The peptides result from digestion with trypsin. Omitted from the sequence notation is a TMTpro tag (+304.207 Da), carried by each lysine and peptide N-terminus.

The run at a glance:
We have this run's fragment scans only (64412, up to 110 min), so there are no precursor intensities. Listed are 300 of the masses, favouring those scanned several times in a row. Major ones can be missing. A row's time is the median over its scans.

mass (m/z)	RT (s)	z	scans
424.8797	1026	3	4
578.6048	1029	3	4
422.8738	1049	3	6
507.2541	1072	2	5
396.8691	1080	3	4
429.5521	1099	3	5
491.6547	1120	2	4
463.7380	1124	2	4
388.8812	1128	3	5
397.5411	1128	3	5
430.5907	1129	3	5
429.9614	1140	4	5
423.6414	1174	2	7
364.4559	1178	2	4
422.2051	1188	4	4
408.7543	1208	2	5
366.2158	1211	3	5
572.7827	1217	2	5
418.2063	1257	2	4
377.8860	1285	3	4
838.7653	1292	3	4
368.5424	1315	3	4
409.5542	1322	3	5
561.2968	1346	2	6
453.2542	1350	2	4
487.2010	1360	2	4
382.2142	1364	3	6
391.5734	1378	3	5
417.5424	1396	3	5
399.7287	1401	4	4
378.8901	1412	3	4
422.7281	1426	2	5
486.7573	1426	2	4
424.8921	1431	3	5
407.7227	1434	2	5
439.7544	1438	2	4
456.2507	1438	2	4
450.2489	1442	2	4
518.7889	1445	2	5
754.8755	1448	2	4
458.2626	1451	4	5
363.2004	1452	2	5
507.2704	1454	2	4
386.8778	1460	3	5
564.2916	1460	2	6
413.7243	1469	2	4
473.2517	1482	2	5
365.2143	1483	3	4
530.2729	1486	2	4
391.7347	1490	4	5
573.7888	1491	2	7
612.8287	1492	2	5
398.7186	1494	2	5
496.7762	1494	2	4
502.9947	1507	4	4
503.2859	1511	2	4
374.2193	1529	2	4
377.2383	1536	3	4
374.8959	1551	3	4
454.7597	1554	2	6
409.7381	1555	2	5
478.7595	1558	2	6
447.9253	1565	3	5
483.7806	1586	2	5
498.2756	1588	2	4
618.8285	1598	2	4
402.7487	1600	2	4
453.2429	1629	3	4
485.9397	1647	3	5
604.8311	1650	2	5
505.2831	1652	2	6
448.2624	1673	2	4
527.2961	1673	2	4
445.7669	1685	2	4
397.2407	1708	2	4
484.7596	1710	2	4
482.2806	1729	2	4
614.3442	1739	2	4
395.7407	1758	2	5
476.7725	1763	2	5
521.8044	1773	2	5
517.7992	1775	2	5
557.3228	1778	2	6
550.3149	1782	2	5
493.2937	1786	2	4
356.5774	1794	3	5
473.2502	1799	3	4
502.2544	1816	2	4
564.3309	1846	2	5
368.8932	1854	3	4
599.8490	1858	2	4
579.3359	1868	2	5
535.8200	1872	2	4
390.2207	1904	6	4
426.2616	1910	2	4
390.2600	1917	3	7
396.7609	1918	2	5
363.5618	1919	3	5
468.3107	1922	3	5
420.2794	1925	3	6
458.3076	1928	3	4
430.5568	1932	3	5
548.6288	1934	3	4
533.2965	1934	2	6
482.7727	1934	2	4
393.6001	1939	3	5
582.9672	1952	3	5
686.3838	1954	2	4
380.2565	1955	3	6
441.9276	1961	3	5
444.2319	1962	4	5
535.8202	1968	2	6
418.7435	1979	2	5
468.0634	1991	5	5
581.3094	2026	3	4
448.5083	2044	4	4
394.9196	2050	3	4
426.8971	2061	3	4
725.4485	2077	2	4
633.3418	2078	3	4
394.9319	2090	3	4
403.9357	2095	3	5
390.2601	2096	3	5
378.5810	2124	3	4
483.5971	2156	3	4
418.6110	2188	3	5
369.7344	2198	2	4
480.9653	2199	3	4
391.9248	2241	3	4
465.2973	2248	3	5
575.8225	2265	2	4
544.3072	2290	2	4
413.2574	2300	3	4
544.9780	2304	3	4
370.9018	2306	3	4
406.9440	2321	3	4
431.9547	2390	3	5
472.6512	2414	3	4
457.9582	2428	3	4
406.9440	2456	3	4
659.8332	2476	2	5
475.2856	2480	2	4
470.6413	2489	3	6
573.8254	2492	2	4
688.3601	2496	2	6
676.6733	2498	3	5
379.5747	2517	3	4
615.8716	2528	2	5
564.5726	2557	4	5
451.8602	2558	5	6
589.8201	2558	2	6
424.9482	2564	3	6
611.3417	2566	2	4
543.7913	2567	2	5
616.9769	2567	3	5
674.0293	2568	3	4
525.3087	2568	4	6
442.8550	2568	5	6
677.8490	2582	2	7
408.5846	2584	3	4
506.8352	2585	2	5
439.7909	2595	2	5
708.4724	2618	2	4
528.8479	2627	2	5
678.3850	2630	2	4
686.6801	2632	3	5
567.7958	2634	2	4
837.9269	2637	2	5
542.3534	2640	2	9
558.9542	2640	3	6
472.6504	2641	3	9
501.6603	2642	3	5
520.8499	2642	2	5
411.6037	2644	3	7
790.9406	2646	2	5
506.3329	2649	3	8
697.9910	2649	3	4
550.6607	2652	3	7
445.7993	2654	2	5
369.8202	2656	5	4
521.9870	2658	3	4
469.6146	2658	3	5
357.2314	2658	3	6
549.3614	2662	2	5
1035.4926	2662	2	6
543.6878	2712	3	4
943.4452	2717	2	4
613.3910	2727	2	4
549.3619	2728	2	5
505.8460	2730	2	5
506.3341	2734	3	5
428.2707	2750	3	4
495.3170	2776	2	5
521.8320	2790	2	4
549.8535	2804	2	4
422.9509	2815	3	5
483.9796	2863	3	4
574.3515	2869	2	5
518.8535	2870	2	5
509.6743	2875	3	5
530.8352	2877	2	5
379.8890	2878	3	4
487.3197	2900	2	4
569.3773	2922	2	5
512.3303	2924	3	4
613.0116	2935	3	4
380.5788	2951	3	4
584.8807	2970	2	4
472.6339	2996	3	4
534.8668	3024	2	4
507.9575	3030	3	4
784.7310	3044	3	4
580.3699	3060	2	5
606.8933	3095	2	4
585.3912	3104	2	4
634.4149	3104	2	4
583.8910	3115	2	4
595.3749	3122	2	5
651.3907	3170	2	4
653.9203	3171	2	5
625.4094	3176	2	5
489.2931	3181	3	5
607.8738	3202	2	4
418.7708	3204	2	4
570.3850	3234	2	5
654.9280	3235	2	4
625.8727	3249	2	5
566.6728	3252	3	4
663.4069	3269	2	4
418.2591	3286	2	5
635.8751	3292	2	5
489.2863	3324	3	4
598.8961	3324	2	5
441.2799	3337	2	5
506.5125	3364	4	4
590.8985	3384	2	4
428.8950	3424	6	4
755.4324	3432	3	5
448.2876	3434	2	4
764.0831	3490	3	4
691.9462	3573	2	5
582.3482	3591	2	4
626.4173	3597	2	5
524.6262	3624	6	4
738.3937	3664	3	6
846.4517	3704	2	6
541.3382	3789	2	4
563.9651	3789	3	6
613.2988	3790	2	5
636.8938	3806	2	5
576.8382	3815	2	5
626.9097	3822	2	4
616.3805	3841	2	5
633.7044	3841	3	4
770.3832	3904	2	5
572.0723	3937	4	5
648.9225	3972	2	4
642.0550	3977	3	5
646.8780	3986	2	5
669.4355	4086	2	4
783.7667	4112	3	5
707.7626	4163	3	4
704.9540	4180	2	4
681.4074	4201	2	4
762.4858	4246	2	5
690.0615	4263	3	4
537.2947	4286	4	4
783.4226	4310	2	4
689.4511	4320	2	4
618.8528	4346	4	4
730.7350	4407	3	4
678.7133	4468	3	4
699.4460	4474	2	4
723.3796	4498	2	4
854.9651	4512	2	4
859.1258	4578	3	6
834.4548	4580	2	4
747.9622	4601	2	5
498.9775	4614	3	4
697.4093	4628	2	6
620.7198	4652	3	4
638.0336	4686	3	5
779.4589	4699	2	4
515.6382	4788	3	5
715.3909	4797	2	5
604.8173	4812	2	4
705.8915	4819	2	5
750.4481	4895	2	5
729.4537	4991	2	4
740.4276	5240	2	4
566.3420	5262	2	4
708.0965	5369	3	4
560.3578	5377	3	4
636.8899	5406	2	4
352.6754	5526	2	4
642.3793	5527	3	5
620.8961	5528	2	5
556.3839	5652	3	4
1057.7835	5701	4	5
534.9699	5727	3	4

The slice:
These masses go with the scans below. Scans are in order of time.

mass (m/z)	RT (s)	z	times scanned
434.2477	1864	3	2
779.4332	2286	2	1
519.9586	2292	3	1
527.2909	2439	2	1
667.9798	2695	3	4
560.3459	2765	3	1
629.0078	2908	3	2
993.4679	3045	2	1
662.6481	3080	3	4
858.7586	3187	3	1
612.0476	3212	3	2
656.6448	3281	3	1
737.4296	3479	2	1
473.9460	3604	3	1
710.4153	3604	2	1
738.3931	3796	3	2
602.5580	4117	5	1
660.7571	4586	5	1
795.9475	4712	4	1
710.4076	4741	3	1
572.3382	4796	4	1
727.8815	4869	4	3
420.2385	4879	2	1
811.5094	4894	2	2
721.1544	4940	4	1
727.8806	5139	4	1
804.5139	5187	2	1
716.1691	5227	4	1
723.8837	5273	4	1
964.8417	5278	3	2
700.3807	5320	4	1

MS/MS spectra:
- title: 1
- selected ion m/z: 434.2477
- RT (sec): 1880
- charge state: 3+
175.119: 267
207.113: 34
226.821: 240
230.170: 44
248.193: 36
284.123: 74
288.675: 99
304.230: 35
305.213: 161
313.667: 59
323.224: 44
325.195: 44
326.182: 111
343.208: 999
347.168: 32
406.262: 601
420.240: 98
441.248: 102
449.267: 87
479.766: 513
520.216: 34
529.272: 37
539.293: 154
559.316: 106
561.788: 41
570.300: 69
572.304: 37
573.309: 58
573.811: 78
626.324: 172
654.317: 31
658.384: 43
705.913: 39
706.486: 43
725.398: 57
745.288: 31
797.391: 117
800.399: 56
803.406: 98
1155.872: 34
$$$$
Call: N(deam)RVPADPAR [almost certain]
Ion assignments:
* 175.119 = y1+
* 343.208 = y3+
* 529.272 = y5+
* 626.324 = y6+
* 313.667 = y6++
* 725.398 = y7+
* 441.248 = y8++
* 420.240 = b1+
* 288.675 = b2++
* 479.766 = b6++
* 325.195 = y3-H2O+
* 326.182 = y3-NH3+
* 559.316 = b2-NH3+
* 658.384 = b3-NH3+
* 284.123 = internal PAD
* 305.213 = tag ion

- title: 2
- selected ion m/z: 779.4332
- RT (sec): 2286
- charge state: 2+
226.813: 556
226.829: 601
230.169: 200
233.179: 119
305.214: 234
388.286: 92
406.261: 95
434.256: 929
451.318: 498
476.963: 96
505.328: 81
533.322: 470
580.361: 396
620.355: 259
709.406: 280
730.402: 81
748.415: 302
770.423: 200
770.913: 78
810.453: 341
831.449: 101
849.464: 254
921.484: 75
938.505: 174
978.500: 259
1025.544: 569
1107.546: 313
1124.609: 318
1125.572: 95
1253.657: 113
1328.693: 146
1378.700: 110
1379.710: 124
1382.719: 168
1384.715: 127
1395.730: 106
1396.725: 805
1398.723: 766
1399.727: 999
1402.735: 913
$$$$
Call: EVSQTEEK [almost certain]
Ion assignments:
* 451.318 = y1+
* 580.361 = y2+
* 709.406 = y3+
* 810.453 = y4+
* 938.505 = y5+
* 1025.544 = y6+
* 1124.609 = y7+
* 434.256 = b1+
* 533.322 = b2+
* 620.355 = b3+
* 748.415 = b4+
* 849.464 = b5+
* 978.500 = b6+
* 1107.546 = b7+
* 921.484 = y5-NH3+
* 730.402 = b4-H2O+
* 831.449 = b5-H2O+
* 406.261 = a1+
* 505.328 = a2+
* 770.423 = p-H2O++
* 770.913 = p-NH3++
* 305.214 = tag ion

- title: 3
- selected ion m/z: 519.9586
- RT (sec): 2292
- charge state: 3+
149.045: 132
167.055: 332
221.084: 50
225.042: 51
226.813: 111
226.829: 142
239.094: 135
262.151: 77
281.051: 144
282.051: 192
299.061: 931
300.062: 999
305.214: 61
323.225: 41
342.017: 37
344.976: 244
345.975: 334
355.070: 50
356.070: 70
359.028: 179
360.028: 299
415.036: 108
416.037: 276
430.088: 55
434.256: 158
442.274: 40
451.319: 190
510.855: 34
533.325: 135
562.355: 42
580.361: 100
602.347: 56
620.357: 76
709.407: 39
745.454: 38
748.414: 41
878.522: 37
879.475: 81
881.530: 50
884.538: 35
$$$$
The same neutral mass as scan 2, in a different charge state and at about the same time. Shared peaks include that scan's b1+, b2+, b3+, b4+, y1+, y2+ and y3+.
Call: EVSQTEEK [highly likely]
Ion assignments:
* 451.319 = y1+
* 580.361 = y2+
* 709.407 = y3+
* 434.256 = b1+
* 533.325 = b2+
* 620.357 = b3+
* 748.414 = b4+
* 562.355 = y2-H2O+
* 602.347 = b3-H2O+
* 305.214 = tag ion

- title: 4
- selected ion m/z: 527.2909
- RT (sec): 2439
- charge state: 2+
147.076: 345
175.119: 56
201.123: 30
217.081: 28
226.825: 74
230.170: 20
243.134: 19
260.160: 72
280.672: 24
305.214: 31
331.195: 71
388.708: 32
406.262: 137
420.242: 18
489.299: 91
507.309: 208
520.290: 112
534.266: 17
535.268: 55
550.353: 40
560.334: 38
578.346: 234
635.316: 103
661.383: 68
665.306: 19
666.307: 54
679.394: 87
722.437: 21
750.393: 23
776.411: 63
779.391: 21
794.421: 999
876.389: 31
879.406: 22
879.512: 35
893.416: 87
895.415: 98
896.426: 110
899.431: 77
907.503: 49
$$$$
Call: TTATDLQ [almost certain]
Ion assignments:
* 147.076 = y1+
* 260.160 = y2+
* 406.262 = b1+
* 507.309 = b2+
* 578.346 = b3+
* 679.394 = b4+
* 794.421 = b5+
* 907.503 = b6+
* 243.134 = y2-NH3+
* 489.299 = b2-H2O+
* 560.334 = b3-H2O+
* 661.383 = b4-H2O+
* 776.411 = b5-H2O+
* 550.353 = a3+
* 879.512 = a6+
* 217.081 = internal TD
* 305.214 = tag ion

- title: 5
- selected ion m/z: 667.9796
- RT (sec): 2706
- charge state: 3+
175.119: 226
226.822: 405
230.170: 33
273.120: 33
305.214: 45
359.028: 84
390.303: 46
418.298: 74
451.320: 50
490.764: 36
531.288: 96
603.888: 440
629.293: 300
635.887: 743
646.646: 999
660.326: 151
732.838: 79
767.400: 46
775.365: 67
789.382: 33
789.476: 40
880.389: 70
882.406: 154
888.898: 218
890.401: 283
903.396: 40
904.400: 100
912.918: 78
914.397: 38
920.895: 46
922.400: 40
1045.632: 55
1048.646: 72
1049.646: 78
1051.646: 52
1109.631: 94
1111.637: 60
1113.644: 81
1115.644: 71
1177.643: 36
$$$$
Call: NFDNM(ox)REDEGLADR [highly likely]
Ion assignments:
* 175.119 = y1+
* 531.288 = y5+
* 660.326 = y6+
* 775.365 = y7+
* 904.400 = y8+
* 914.397 = b13++
* 273.120 = y2-NH3+
* 646.646 = p-CH4SO+++
* 305.214 = tag ion

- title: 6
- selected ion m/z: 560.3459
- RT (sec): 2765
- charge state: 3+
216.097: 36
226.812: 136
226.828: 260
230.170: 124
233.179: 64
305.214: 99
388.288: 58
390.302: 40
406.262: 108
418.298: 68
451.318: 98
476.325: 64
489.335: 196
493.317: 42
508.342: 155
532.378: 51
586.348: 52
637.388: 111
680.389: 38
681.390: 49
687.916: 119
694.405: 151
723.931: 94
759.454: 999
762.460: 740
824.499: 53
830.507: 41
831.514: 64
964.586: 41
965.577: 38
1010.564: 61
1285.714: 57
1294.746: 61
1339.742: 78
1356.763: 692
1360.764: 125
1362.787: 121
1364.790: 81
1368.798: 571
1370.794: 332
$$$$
Call: TFKGEGK [highly likely]
Ion assignments:
* 451.318 = y1+
* 508.342 = y2+
* 637.388 = y3+
* 694.405 = y4+
* 406.262 = b1+
* 493.317 = b3++
* 586.348 = b5++
* 305.214 = tag ion

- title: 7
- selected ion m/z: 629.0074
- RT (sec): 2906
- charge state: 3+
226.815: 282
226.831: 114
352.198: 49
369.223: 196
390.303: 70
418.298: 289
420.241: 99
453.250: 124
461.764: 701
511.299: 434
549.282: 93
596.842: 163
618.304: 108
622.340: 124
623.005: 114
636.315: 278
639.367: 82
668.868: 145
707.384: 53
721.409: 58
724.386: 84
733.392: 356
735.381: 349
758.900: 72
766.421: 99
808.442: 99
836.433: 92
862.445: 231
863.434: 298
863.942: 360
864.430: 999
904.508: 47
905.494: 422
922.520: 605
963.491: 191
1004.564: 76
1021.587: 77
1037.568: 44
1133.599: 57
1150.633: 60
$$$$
Call: DESVEVPSVGGRPPR [almost certain]
Ion assignments:
* 369.223 = y3+
* 639.367 = y6+
* 922.520 = y9+
* 461.764 = y9++
* 1021.587 = y10+
* 511.299 = y10++
* 1150.633 = y11+
* 668.868 = y13++
* 733.392 = y14++
* 420.241 = b1+
* 549.282 = b2+
* 636.315 = b3+
* 735.381 = b4+
* 864.430 = b5+
* 963.491 = b6+
* 758.900 = b12++
* 352.198 = y3-NH3+
* 622.340 = y6-NH3+
* 721.409 = y7-NH3+
* 808.442 = y8-NH3+
* 904.508 = y9-H2O+
* 905.494 = y9-NH3+
* 453.250 = y9-NH3++
* 1004.564 = y10-NH3+
* 1133.599 = y11-NH3+
* 724.386 = y14-H2O++
* 618.304 = b3-H2O+
* 707.384 = a4+
* 836.433 = a5+
* 623.005 = p-H2O+++

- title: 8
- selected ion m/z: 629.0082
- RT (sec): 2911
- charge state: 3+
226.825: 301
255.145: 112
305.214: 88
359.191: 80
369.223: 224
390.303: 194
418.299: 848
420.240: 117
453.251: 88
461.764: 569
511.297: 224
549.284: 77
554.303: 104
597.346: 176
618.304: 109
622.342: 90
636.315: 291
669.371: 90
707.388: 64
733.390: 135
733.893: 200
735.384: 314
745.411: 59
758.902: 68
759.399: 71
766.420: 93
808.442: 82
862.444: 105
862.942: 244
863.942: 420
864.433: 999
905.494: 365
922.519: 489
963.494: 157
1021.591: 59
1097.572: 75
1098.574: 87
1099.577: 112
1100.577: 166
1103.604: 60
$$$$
Same precursor as scan 7 and at about the same time. Shared peaks include scan 7's b6+, b12++, y3+, y9+, y9++, y10+, y10++ and y14++.
Call: DESVEVPSVGGRPPR [almost certain]
Ion assignments:
* 369.223 = y3+
* 922.519 = y9+
* 461.764 = y9++
* 1021.591 = y10+
* 511.297 = y10++
* 733.390 = y14++
* 420.240 = b1+
* 549.284 = b2+
* 636.315 = b3+
* 735.384 = b4+
* 864.433 = b5+
* 963.494 = b6+
* 758.902 = b12++
* 255.145 = y2-NH3+
* 622.342 = y6-NH3+
* 808.442 = y8-NH3+
* 905.494 = y9-NH3+
* 453.251 = y9-NH3++
* 618.304 = b3-H2O+
* 707.388 = a4+
* 554.303 = internal PSVGGR
* 305.214 = tag ion
* 733.893 = y14++ isotope
* 759.399 = b12++ isotope

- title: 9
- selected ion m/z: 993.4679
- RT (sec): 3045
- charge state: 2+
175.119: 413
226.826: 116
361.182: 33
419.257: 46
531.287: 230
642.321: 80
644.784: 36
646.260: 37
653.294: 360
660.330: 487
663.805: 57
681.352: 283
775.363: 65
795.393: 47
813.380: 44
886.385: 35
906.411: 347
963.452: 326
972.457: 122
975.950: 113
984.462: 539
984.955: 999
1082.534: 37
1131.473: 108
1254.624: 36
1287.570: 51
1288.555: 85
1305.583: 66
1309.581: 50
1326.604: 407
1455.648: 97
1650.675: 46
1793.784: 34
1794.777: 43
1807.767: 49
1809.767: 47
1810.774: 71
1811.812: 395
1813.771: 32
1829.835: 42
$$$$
Relative to scan 5, this peptide measures about 16.00 Da lighter. Shared peaks include scan 5's y1+, y5+, y6+ and y7+. Moved by the same mass, divided by the ion's charge: that scan's b13++ to 906.411.
Call: NFDNMREDEGLADR [almost certain]
Ion assignments:
* 175.119 = y1+
* 361.182 = y3+
* 531.287 = y5+
* 660.330 = y6+
* 775.363 = y7+
* 1305.583 = y11+
* 653.294 = y11++
* 419.257 = b1+
* 681.352 = b3+
* 795.393 = b4+
* 1082.534 = b6+
* 1326.604 = b8+
* 663.805 = b8++
* 1455.648 = b9+
* 813.380 = b11++
* 1811.812 = b13+
* 906.411 = b13++
* 642.321 = y6-H2O+
* 886.385 = y8-H2O+
* 1287.570 = y11-H2O+
* 1288.555 = y11-NH3+
* 644.784 = y11-NH3++
* 1309.581 = b8-NH3+
* 1794.777 = b13-NH3+
* 984.462 = p-H2O++
* 984.955 = p-NH3++

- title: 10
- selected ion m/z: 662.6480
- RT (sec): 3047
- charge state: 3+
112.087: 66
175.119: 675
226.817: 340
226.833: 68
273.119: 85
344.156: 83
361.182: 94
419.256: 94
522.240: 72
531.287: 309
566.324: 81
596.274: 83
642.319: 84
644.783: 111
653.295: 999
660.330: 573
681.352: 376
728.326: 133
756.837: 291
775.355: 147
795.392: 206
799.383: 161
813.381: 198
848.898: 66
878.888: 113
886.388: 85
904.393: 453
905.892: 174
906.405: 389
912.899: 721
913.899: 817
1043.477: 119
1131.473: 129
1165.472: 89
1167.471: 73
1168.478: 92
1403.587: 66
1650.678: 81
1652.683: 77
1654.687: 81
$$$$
Same neutral mass as scan 9, at another charge and at about the same time. Shared peaks include that scan's b11++, b13++, y1+, y3+, y5+, y6+, y7+ and y11++.
Call: NFDNMREDEGLADR [almost certain]
Ion assignments:
* 175.119 = y1+
* 361.182 = y3+
* 531.287 = y5+
* 660.330 = y6+
* 775.355 = y7+
* 904.393 = y8+
* 596.274 = y10++
* 653.295 = y11++
* 419.256 = b1+
* 566.324 = b2+
* 681.352 = b3+
* 795.392 = b4+
* 728.326 = b9++
* 756.837 = b10++
* 813.381 = b11++
* 848.898 = b12++
* 906.405 = b13++
* 273.119 = y2-NH3+
* 344.156 = y3-NH3+
* 642.319 = y6-H2O+
* 886.388 = y8-H2O+
* 1043.477 = y9-NH3+
* 522.240 = y9-NH3++
* 644.783 = y11-NH3++
* 1403.587 = y12-NH3+
* 112.087 = immonium R-NH3

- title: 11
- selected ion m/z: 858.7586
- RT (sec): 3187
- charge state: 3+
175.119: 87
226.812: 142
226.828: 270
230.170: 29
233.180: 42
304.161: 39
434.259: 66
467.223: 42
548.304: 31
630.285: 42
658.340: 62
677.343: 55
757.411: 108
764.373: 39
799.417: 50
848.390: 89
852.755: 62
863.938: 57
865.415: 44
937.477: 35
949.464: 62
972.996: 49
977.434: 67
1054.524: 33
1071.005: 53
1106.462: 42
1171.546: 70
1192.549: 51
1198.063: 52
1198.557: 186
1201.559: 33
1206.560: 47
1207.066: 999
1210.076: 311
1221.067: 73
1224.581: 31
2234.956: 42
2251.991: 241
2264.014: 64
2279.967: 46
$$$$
Call: ENESTGGGKEEFAYYER [almost certain]
Ion assignments:
* 175.119 = y1+
* 304.161 = y2+
* 467.223 = y3+
* 630.285 = y4+
* 848.390 = y6+
* 977.434 = y7+
* 949.464 = y14++
* 1071.005 = y16++
* 434.259 = b1+
* 548.304 = b2+
* 677.343 = b3+
* 764.373 = b4+
* 865.415 = b5+
* 799.417 = b10++
* 863.938 = b11++
* 937.477 = b12++
* 972.996 = b13++
* 1054.524 = b14++
* 852.755 = p-H2O+++

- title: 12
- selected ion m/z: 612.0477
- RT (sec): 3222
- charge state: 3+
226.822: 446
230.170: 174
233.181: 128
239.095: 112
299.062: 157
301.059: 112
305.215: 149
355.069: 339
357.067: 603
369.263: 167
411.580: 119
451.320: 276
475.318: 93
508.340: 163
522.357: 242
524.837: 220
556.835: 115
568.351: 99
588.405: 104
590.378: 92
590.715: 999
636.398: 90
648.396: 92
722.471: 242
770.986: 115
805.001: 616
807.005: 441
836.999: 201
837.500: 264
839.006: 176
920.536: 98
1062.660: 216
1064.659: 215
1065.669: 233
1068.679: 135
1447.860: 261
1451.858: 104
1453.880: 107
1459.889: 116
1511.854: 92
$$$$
Call: KLM(ox)DSIAK [highly likely]
Ion assignments:
* 451.320 = y1+
* 522.357 = y2+
* 722.471 = y4+
* 837.500 = y5+
* 369.263 = b1++
* 556.835 = b4++
* 920.536 = y6-CH4SO+
* 590.715 = p-CH4SO+++
* 305.215 = tag ion

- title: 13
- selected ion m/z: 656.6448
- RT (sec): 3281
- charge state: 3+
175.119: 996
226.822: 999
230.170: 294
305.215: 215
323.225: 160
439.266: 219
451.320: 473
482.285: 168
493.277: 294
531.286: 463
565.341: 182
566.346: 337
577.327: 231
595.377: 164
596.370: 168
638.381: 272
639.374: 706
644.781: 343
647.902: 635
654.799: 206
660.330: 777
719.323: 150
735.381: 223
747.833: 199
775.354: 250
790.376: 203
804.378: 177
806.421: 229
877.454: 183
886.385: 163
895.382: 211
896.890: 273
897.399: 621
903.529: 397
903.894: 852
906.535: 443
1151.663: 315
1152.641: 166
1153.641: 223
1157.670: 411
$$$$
Call: NFDNMRE(-h2o)DEGLADR [less likely]; or NFD(-h2o)NMREDEGLADR [less likely]; or NFDNMRED(-h2o)EGLADR [less likely]
Same sequence; the site is what is uncertain.
Ion assignments (top candidate):
* 175.119 = y1+
* 531.286 = y5+
* 660.330 = y6+
* 775.354 = y7+
* 886.385 = y8+
* 654.799 = b8++
* 719.323 = b9++
* 747.833 = b10++
* 804.378 = b11++
* 897.399 = b13++
* 305.215 = tag ion

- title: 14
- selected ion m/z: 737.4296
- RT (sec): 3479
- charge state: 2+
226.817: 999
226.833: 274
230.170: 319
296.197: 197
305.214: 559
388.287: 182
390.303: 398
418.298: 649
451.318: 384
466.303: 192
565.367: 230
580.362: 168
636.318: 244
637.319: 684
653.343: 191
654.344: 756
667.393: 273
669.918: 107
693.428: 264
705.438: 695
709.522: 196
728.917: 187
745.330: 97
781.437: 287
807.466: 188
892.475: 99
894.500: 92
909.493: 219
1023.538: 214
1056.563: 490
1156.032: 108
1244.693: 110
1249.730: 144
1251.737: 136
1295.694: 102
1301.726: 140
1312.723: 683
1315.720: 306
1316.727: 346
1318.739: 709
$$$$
Call: IFQNSEK [almost certain]
Ion assignments:
* 451.318 = y1+
* 580.362 = y2+
* 667.393 = y3+
* 781.437 = y4+
* 909.493 = y5+
* 1056.563 = y6+
* 418.298 = b1+
* 565.367 = b2+
* 693.428 = b3+
* 807.466 = b4+
* 894.500 = b5+
* 1023.538 = b6+
* 892.475 = y5-NH3+
* 390.303 = a1+
* 728.917 = p-NH3++
* 305.214 = tag ion

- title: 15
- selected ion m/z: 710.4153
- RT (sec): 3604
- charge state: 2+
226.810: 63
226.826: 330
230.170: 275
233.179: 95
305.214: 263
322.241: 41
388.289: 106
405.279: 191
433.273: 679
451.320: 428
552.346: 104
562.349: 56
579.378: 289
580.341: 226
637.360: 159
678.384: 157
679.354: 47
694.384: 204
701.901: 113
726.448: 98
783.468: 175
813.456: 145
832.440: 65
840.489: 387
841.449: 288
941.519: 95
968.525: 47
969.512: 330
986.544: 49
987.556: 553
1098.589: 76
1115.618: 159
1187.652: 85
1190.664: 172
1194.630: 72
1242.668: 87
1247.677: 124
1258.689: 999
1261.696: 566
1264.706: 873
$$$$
Call: QFGGFQK [almost certain]
Ion assignments:
* 451.320 = y1+
* 579.378 = y2+
* 726.448 = y3+
* 783.468 = y4+
* 840.489 = y5+
* 987.556 = y6+
* 433.273 = b1+
* 580.341 = b2+
* 637.360 = b3+
* 694.384 = b4+
* 841.449 = b5+
* 969.512 = b6+
* 562.349 = y2-NH3+
* 405.279 = a1+
* 552.346 = a2+
* 813.456 = a5+
* 941.519 = a6+
* 701.901 = p-NH3++
* 305.214 = tag ion

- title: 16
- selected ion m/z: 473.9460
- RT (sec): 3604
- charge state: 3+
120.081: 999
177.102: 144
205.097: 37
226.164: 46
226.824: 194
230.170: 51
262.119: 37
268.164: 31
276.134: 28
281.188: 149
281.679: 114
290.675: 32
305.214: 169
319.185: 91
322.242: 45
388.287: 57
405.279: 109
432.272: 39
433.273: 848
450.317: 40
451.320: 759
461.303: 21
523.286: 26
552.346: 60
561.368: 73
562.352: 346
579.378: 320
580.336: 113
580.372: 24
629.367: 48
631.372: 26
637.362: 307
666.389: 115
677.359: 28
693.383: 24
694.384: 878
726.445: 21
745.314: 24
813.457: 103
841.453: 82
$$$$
The same neutral mass as scan 15, at another charge and at about the same time. Recurring here: scan 15's b1+, b2+, b3+, b4+, b5+, y1+, y2+ and y3+.
Call: QFGGFQK [almost certain]
Ion assignments:
* 451.320 = y1+
* 226.164 = y1++
* 579.378 = y2+
* 726.445 = y3+
* 433.273 = b1+
* 580.336 = b2+
* 637.362 = b3+
* 694.384 = b4+
* 841.453 = b5+
* 561.368 = y2-H2O+
* 562.352 = y2-NH3+
* 281.679 = y2-NH3++
* 677.359 = b4-NH3+
* 405.279 = a1+
* 552.346 = a2+
* 666.389 = a4+
* 813.457 = a5+
* 177.102 = internal FG-CO
* 205.097 = internal FG
* 262.119 = internal FGG
* 276.134 = internal FQ
* 120.081 = immonium F
* 305.214 = tag ion

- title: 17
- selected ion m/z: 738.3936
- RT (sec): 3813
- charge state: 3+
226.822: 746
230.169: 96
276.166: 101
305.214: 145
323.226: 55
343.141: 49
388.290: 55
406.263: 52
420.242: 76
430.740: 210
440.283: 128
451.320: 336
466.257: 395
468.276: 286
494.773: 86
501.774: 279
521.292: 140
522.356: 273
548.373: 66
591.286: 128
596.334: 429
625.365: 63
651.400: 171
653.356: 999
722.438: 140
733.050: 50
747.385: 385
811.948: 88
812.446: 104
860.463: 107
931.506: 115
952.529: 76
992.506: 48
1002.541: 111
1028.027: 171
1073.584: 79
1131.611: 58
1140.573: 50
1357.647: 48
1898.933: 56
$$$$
Call: TDPEIAAAGMTEAEAK [almost certain]
Ion assignments:
* 451.320 = y1+
* 522.356 = y2+
* 651.400 = y3+
* 722.438 = y4+
* 952.529 = y6+
* 406.263 = b1+
* 521.292 = b2+
* 747.385 = b4+
* 860.463 = b5+
* 931.506 = b6+
* 1002.541 = b7+
* 1073.584 = b8+
* 305.214 = tag ion

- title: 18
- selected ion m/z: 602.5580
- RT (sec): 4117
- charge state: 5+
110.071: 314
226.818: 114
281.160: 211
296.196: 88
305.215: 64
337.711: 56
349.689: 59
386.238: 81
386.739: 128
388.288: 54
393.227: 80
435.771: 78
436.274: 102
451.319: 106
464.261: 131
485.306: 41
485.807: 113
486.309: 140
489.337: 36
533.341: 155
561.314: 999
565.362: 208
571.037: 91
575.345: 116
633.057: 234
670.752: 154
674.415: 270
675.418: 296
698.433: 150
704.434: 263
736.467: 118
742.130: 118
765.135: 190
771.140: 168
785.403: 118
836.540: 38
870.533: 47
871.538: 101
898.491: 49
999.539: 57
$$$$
Call: LKEGEKIEGLTLSHPAFAR [almost certain]
Ion assignments:
* 393.227 = y3+
* 464.261 = y4+
* 561.314 = y5+
* 281.160 = y5++
* 349.689 = y6++
* 785.403 = y7+
* 898.491 = y8+
* 999.539 = y9+
* 533.341 = b6+++
* 571.037 = b7+++
* 633.057 = b9+++
* 670.752 = b10+++
* 704.434 = b11+++
* 742.130 = b12+++
* 771.140 = b13+++
* 110.071 = immonium H
* 305.215 = tag ion

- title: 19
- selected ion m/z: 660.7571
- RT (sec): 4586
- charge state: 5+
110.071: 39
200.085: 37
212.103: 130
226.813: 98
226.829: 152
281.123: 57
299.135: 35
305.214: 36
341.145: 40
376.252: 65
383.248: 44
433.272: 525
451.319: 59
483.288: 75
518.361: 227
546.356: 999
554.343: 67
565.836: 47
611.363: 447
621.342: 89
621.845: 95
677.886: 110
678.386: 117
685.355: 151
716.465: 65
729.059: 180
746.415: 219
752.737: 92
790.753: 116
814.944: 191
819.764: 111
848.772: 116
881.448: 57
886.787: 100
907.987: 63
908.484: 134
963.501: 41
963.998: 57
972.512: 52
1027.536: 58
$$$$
Call: AGLPNSSNALQQWHHLFEAEGTKR [highly likely]
Ion assignments:
* 383.248 = y4++
* 483.288 = y6++
* 621.342 = y8++
* 677.886 = y9++
* 746.415 = y10++
* 814.944 = y11++
* 907.987 = y12++
* 376.252 = b1+
* 433.272 = b2+
* 546.356 = b3+
* 963.501 = y13-NH3++
* 518.361 = a3+
* 212.103 = internal PN
* 281.123 = internal PNS-H2O
* 299.135 = internal PNS
* 110.071 = immonium H
* 305.214 = tag ion
* 621.845 = y8++ isotope
* 678.386 = y9++ isotope
* 908.484 = y12++ isotope
* 963.998 = y13-NH3++ isotope

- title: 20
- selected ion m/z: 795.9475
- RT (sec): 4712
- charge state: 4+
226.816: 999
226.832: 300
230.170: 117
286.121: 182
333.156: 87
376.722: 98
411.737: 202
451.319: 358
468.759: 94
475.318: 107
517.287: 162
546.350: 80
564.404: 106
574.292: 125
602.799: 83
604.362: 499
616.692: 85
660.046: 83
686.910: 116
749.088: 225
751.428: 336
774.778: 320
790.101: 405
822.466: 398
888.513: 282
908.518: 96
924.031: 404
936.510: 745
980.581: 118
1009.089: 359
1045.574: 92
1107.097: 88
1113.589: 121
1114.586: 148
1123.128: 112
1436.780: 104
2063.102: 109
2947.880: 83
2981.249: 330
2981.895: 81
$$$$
Call: GLEFANPMGIAGGVDKNAEHLK [almost certain]
Ion assignments:
* 451.319 = y1+
* 564.404 = y2+
* 888.513 = y11++
* 924.031 = y12++
* 980.581 = y13++
* 1009.089 = y14++
* 1123.128 = y16++
* 749.088 = y16+++
* 475.318 = b2+
* 604.362 = b3+
* 751.428 = b4+
* 822.466 = b5+
* 936.510 = b6+
* 908.518 = a6+
* 286.121 = internal PMG
* 333.156 = internal FAN

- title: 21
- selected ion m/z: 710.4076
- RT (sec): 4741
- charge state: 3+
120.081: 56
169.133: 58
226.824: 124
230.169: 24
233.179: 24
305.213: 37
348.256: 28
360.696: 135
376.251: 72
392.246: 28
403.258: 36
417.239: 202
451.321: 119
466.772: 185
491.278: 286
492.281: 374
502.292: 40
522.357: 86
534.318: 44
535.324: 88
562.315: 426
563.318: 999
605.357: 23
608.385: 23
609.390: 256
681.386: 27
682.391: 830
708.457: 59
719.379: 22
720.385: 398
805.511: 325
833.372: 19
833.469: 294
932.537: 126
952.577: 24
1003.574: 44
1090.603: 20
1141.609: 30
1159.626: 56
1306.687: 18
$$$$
Call: SVNDLVASSFPVSAK [almost certain]
Ion assignments:
* 451.321 = y1+
* 522.357 = y2+
* 609.390 = y3+
* 708.457 = y4+
* 805.511 = y5+
* 403.258 = y5++
* 952.577 = y6+
* 392.246 = b1+
* 605.357 = b3+
* 720.385 = b4+
* 833.469 = b5+
* 932.537 = b6+
* 1003.574 = b7+
* 1090.603 = b8+
* 1159.626 = b9-H2O+
* 1306.687 = b10-H2O+
* 120.081 = immonium F
* 305.213 = tag ion

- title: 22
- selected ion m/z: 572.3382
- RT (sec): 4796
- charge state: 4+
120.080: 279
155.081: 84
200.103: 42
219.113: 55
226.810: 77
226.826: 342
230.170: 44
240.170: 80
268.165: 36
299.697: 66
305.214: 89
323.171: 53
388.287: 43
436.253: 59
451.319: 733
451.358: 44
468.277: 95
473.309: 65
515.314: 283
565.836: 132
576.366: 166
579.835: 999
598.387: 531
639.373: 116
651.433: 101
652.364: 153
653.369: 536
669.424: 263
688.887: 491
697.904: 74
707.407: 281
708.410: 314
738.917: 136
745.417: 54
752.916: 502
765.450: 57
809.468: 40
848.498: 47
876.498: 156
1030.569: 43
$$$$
Call: YEKEFAQLAFK [almost certain]
Ion assignments:
* 451.319 = y1+
* 598.387 = y2+
* 299.697 = y2++
* 669.424 = y3+
* 468.277 = b1+
* 515.314 = b3++
* 579.835 = b4++
* 653.369 = b5++
* 688.887 = b6++
* 752.916 = b7++
* 200.103 = internal AQ
* 219.113 = internal FA
* 120.080 = immonium F
* 305.214 = tag ion

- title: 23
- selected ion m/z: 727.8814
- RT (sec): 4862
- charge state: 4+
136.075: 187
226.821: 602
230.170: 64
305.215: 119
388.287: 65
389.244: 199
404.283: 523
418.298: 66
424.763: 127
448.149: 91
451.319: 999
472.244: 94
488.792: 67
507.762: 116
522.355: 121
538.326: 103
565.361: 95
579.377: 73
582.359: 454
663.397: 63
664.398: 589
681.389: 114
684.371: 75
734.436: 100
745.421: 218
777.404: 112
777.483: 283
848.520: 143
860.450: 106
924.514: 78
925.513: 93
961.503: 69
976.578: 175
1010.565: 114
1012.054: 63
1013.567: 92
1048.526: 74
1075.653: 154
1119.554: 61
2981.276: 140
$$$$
Call: VPYIAQVM(ox)NDAPAVASTDYMK [almost certain]
Ion assignments:
* 451.319 = y1+
* 582.359 = y2+
* 745.421 = y3+
* 860.450 = y4+
* 961.503 = y5+
* 1048.526 = y6+
* 404.283 = b1+
* 664.398 = b3+
* 777.483 = b4+
* 848.520 = b5+
* 976.578 = b6+
* 1075.653 = b7+
* 472.244 = y5-H2O++
* 448.149 = internal M(ox)NDA
* 136.075 = immonium Y
* 305.215 = tag ion

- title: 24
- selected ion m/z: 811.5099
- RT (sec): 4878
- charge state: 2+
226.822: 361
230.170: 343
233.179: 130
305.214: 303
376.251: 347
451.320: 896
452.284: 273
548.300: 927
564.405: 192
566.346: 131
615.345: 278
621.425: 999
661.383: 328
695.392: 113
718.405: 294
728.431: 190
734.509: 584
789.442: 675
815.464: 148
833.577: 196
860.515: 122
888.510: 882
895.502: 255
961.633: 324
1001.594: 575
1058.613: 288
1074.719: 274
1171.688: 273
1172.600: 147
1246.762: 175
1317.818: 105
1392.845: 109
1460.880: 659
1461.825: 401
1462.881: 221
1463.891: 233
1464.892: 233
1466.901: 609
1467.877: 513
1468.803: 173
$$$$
Call: AGDIGAVIGLK [almost certain]
Ion assignments:
* 451.320 = y1+
* 564.405 = y2+
* 621.425 = y3+
* 734.509 = y4+
* 833.577 = y5+
* 961.633 = y7+
* 1074.719 = y8+
* 1246.762 = y10+
* 376.251 = b1+
* 548.300 = b3+
* 661.383 = b4+
* 718.405 = b5+
* 789.442 = b6+
* 888.510 = b7+
* 1001.594 = b8+
* 1058.613 = b9+
* 860.515 = a7+
* 305.214 = tag ion
Looks chimeric with: FYLSLEDK (2+), giving y2+ 566.346, b2+ 615.345, y3+ 695.392, b3+ 728.431, b4+ 815.464, y5+ 895.502

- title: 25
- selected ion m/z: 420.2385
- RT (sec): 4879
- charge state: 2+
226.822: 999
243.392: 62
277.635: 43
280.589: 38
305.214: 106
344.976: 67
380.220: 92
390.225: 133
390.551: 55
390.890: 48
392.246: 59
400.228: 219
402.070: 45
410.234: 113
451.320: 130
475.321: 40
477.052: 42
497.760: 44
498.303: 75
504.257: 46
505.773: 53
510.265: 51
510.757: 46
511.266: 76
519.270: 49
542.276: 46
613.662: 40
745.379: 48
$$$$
Call: unassigned

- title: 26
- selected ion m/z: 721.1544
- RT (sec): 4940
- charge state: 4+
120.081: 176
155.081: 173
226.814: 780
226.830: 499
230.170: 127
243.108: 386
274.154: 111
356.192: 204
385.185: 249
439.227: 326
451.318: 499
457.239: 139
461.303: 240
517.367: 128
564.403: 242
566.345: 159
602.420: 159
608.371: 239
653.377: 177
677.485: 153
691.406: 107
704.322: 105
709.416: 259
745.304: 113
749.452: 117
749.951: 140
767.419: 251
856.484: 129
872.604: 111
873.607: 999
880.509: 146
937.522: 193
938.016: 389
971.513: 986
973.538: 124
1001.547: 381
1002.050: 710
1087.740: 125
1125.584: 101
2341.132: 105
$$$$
Call: VIVTGLIRPEDFNDAGINSDK [highly likely]
Ion assignments:
* 451.318 = y1+
* 566.345 = y2+
* 653.377 = y3+
* 767.419 = y4+
* 880.509 = y5+
* 937.522 = y6+
* 517.367 = b2+
* 749.452 = b11++
* 1001.547 = b16++
* 356.192 = internal AGIN
* 120.081 = immonium F
* 749.951 = b11++ isotope
* 1002.050 = b16++ isotope

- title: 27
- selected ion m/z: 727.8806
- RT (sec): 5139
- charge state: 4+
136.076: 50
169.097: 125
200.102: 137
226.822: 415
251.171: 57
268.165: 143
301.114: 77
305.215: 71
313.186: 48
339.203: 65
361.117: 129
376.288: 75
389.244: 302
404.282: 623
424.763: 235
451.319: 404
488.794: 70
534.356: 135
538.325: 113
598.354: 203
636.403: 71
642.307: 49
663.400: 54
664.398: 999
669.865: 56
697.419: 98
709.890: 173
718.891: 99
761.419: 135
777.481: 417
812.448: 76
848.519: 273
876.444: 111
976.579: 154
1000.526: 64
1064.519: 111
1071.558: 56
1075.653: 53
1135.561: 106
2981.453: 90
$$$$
The same precursor as scan 23, but 5 min later. A modification may sit on another residue here, which would move the fragments between the two sites. Recurring here: that scan's b1+, b3+, b4+, b5+, b6+, b7+ and y1+.
Call: VPYIAQVMNDAPAVASTDYM(ox)K [almost certain]
Ion assignments:
* 451.319 = y1+
* 598.354 = y2+
* 761.419 = y3+
* 876.444 = y4+
* 1064.519 = y6+
* 1135.561 = y7+
* 404.282 = b1+
* 664.398 = b3+
* 777.481 = b4+
* 848.519 = b5+
* 976.579 = b6+
* 1075.653 = b7+
* 534.356 = y2-CH4SO+
* 697.419 = y3-CH4SO+
* 812.448 = y4-CH4SO+
* 1000.526 = y6-CH4SO+
* 1071.558 = y7-CH4SO+
* 376.288 = a1+
* 636.403 = a3+
* 169.097 = internal AP
* 200.102 = internal AQ
* 268.165 = internal PAV
* 301.114 = internal NDA
* 313.186 = internal IAQ
* 339.203 = internal APAV
* 361.117 = internal MND
* 136.076 = immonium Y
* 305.215 = tag ion

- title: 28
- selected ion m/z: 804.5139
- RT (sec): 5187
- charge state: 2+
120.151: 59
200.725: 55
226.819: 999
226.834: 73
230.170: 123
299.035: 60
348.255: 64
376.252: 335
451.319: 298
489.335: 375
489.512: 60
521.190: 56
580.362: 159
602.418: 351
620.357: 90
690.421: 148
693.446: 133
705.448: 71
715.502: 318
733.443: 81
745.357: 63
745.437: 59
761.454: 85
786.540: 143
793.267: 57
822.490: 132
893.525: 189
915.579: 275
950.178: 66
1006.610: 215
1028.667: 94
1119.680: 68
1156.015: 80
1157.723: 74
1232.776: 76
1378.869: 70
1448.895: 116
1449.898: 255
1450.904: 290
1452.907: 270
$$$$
Call: ALILAELEK [almost certain]
Ion assignments:
* 451.319 = y1+
* 580.362 = y2+
* 693.446 = y3+
* 822.490 = y4+
* 893.525 = y5+
* 1006.610 = y6+
* 1232.776 = y8+
* 376.252 = b1+
* 489.335 = b2+
* 602.418 = b3+
* 715.502 = b4+
* 786.540 = b5+
* 915.579 = b6+
* 1028.667 = b7+
* 348.255 = a1+

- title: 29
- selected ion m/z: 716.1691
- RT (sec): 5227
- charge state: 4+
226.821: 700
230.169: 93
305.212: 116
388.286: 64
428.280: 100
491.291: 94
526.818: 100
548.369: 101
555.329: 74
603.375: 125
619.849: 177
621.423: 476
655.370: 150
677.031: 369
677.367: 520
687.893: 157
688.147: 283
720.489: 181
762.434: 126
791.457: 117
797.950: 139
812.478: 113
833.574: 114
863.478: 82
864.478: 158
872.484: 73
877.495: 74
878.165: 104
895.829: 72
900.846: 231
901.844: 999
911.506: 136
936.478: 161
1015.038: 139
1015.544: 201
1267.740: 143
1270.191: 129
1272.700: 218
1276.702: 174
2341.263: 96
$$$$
Call: WKEGEATLAPSLDLVGKI with a sodium ion in place of a proton (+21.982 Da) (unlocalised) [highly likely]
Ion assignments:
* 621.423 = y3+
* 720.489 = y4+
* 833.574 = y5+
* 1267.740 = y9+
* 812.478 = y13++
* 491.291 = b1+
* 526.818 = b3++
* 555.329 = b4++
* 619.849 = b5++
* 655.370 = b6++
* 762.434 = b8++
* 797.950 = b9++
* 1015.038 = b13++
* 305.212 = tag ion
* 1015.544 = b13++ isotope

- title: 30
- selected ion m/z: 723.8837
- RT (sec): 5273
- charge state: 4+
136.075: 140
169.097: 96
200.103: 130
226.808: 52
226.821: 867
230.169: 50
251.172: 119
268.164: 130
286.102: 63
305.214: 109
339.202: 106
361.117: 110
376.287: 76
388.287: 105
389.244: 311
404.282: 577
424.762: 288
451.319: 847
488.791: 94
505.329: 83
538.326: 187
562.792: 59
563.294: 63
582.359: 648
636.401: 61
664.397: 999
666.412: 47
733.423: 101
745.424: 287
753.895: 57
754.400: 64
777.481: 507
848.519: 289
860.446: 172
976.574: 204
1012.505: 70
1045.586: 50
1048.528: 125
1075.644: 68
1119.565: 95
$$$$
Relative to scan 27, the neutral mass is about 15.99 Da lighter. Shared peaks include that scan's b1+, b3+, b4+, b5+, b6+, b7+ and y1+. Shifted by that mass: that scan's y2+ to 582.359, y3+ to 745.424, y4+ to 860.446, y6+ to 1048.528, y7+ to 1119.565.
Call: VPYIAQVMNDAPAVASTDYMK [almost certain]
Ion assignments:
* 451.319 = y1+
* 582.359 = y2+
* 745.424 = y3+
* 860.446 = y4+
* 1048.528 = y6+
* 1119.565 = y7+
* 404.282 = b1+
* 664.397 = b3+
* 777.481 = b4+
* 848.519 = b5+
* 976.574 = b6+
* 1075.644 = b7+
* 376.287 = a1+
* 636.401 = a3+
* 169.097 = internal AP
* 200.103 = internal AQ
* 268.164 = internal PAV
* 339.202 = internal APAV
* 361.117 = internal MND
* 136.075 = immonium Y
* 305.214 = tag ion

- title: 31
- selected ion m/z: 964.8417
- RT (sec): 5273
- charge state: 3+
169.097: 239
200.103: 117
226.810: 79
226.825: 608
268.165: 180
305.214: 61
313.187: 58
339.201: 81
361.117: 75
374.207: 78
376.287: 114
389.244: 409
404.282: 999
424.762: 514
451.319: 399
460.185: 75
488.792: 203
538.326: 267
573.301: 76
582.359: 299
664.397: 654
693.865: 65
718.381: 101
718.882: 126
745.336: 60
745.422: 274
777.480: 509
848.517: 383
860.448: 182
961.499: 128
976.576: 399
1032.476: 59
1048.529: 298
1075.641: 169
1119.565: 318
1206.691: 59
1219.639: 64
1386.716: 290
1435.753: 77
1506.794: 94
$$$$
The same neutral mass as scan 30, at another charge and at about the same time. Recurring here: that scan's b6+, b7+, y1+, y2+, y3+, y4+, y6+ and y7+.
Call: VPYIAQVMNDAPAVASTDYMK [almost certain]
Ion assignments:
* 451.319 = y1+
* 582.359 = y2+
* 745.422 = y3+
* 860.448 = y4+
* 961.499 = y5+
* 1048.529 = y6+
* 1119.565 = y7+
* 1386.716 = y10+
* 693.865 = y10++
* 404.282 = b1+
* 664.397 = b3+
* 777.480 = b4+
* 848.517 = b5+
* 976.576 = b6+
* 1075.641 = b7+
* 1206.691 = b8+
* 1435.753 = b10+
* 1506.794 = b11+
* 376.287 = a1+
* 169.097 = internal AP
* 200.103 = internal AQ
* 268.165 = internal PAV
* 313.187 = internal IAQ
* 339.201 = internal APAV
* 361.117 = internal MND
* 374.207 = internal PYI
* 460.185 = internal VMND
* 573.301 = internal PYIAQ
* 305.214 = tag ion

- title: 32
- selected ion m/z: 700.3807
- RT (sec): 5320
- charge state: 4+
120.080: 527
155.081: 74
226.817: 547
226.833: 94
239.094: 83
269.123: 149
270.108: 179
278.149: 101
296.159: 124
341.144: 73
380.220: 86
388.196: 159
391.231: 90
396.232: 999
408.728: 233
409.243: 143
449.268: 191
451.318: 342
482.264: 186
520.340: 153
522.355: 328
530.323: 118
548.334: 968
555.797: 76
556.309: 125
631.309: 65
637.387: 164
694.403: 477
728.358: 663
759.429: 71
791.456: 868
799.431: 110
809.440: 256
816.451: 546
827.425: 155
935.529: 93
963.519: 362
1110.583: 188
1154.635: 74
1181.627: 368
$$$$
Call: GSVPGGGFFAPPTIFGDVPGDAK [almost certain]
Ion assignments:
* 451.318 = y1+
* 522.355 = y2+
* 637.387 = y3+
* 694.403 = y4+
* 791.456 = y5+
* 396.232 = y5++
* 809.440 = y13++
* 449.268 = b2+
* 548.334 = b3+
* 759.429 = b6+
* 816.451 = b7+
* 963.519 = b8+
* 1110.583 = b9+
* 1181.627 = b10+
* 530.323 = b3-H2O+
* 520.340 = a3+
* 935.529 = a8+
* 155.081 = internal PG
* 269.123 = internal PGGG
* 270.108 = internal PGD
* 278.149 = internal PPT-H2O
* 296.159 = internal PPT
* 341.144 = internal PGDA
* 409.243 = internal PPTI
* 556.309 = internal PPTIF
* 631.309 = internal PTIFGD
* 120.080 = immonium F

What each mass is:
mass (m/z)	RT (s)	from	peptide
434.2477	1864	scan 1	N(deam)RVPADPAR
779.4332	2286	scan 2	EVSQTEEK
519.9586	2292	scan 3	EVSQTEEK
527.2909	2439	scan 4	TTATDLQ
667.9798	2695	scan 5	NFDNM(ox)REDEGLADR
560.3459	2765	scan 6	TFKGEGK
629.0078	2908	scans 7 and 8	DESVEVPSVGGRPPR
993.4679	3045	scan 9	NFDNMREDEGLADR
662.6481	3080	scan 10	NFDNMREDEGLADR
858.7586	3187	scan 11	ENESTGGGKEEFAYYER
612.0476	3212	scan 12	KLM(ox)DSIAK
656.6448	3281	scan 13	NFDNMRE(-h2o)DEGLADR (only a guess)
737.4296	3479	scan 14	IFQNSEK
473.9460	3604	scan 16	QFGGFQK
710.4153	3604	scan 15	QFGGFQK
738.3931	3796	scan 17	TDPEIAAAGMTEAEAK
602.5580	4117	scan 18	LKEGEKIEGLTLSHPAFAR
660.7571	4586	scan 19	AGLPNSSNALQQWHHLFEAEGTKR
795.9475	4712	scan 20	GLEFANPMGIAGGVDKNAEHLK
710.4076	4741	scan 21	SVNDLVASSFPVSAK
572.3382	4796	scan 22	YEKEFAQLAFK
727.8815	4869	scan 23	VPYIAQVM(ox)NDAPAVASTDYMK
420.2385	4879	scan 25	no label
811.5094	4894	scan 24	AGDIGAVIGLK
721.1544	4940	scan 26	VIVTGLIRPEDFNDAGINSDK
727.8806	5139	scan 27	VPYIAQVMNDAPAVASTDYM(ox)K
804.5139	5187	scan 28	ALILAELEK
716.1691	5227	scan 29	WKEGEATLAPSLDLVGKI + a sodium ion in place of a proton (+21.982 Da) (site open)
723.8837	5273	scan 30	VPYIAQVMNDAPAVASTDYMK
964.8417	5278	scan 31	VPYIAQVMNDAPAVASTDYMK
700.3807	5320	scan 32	GSVPGGGFFAPPTIFGDVPGDAK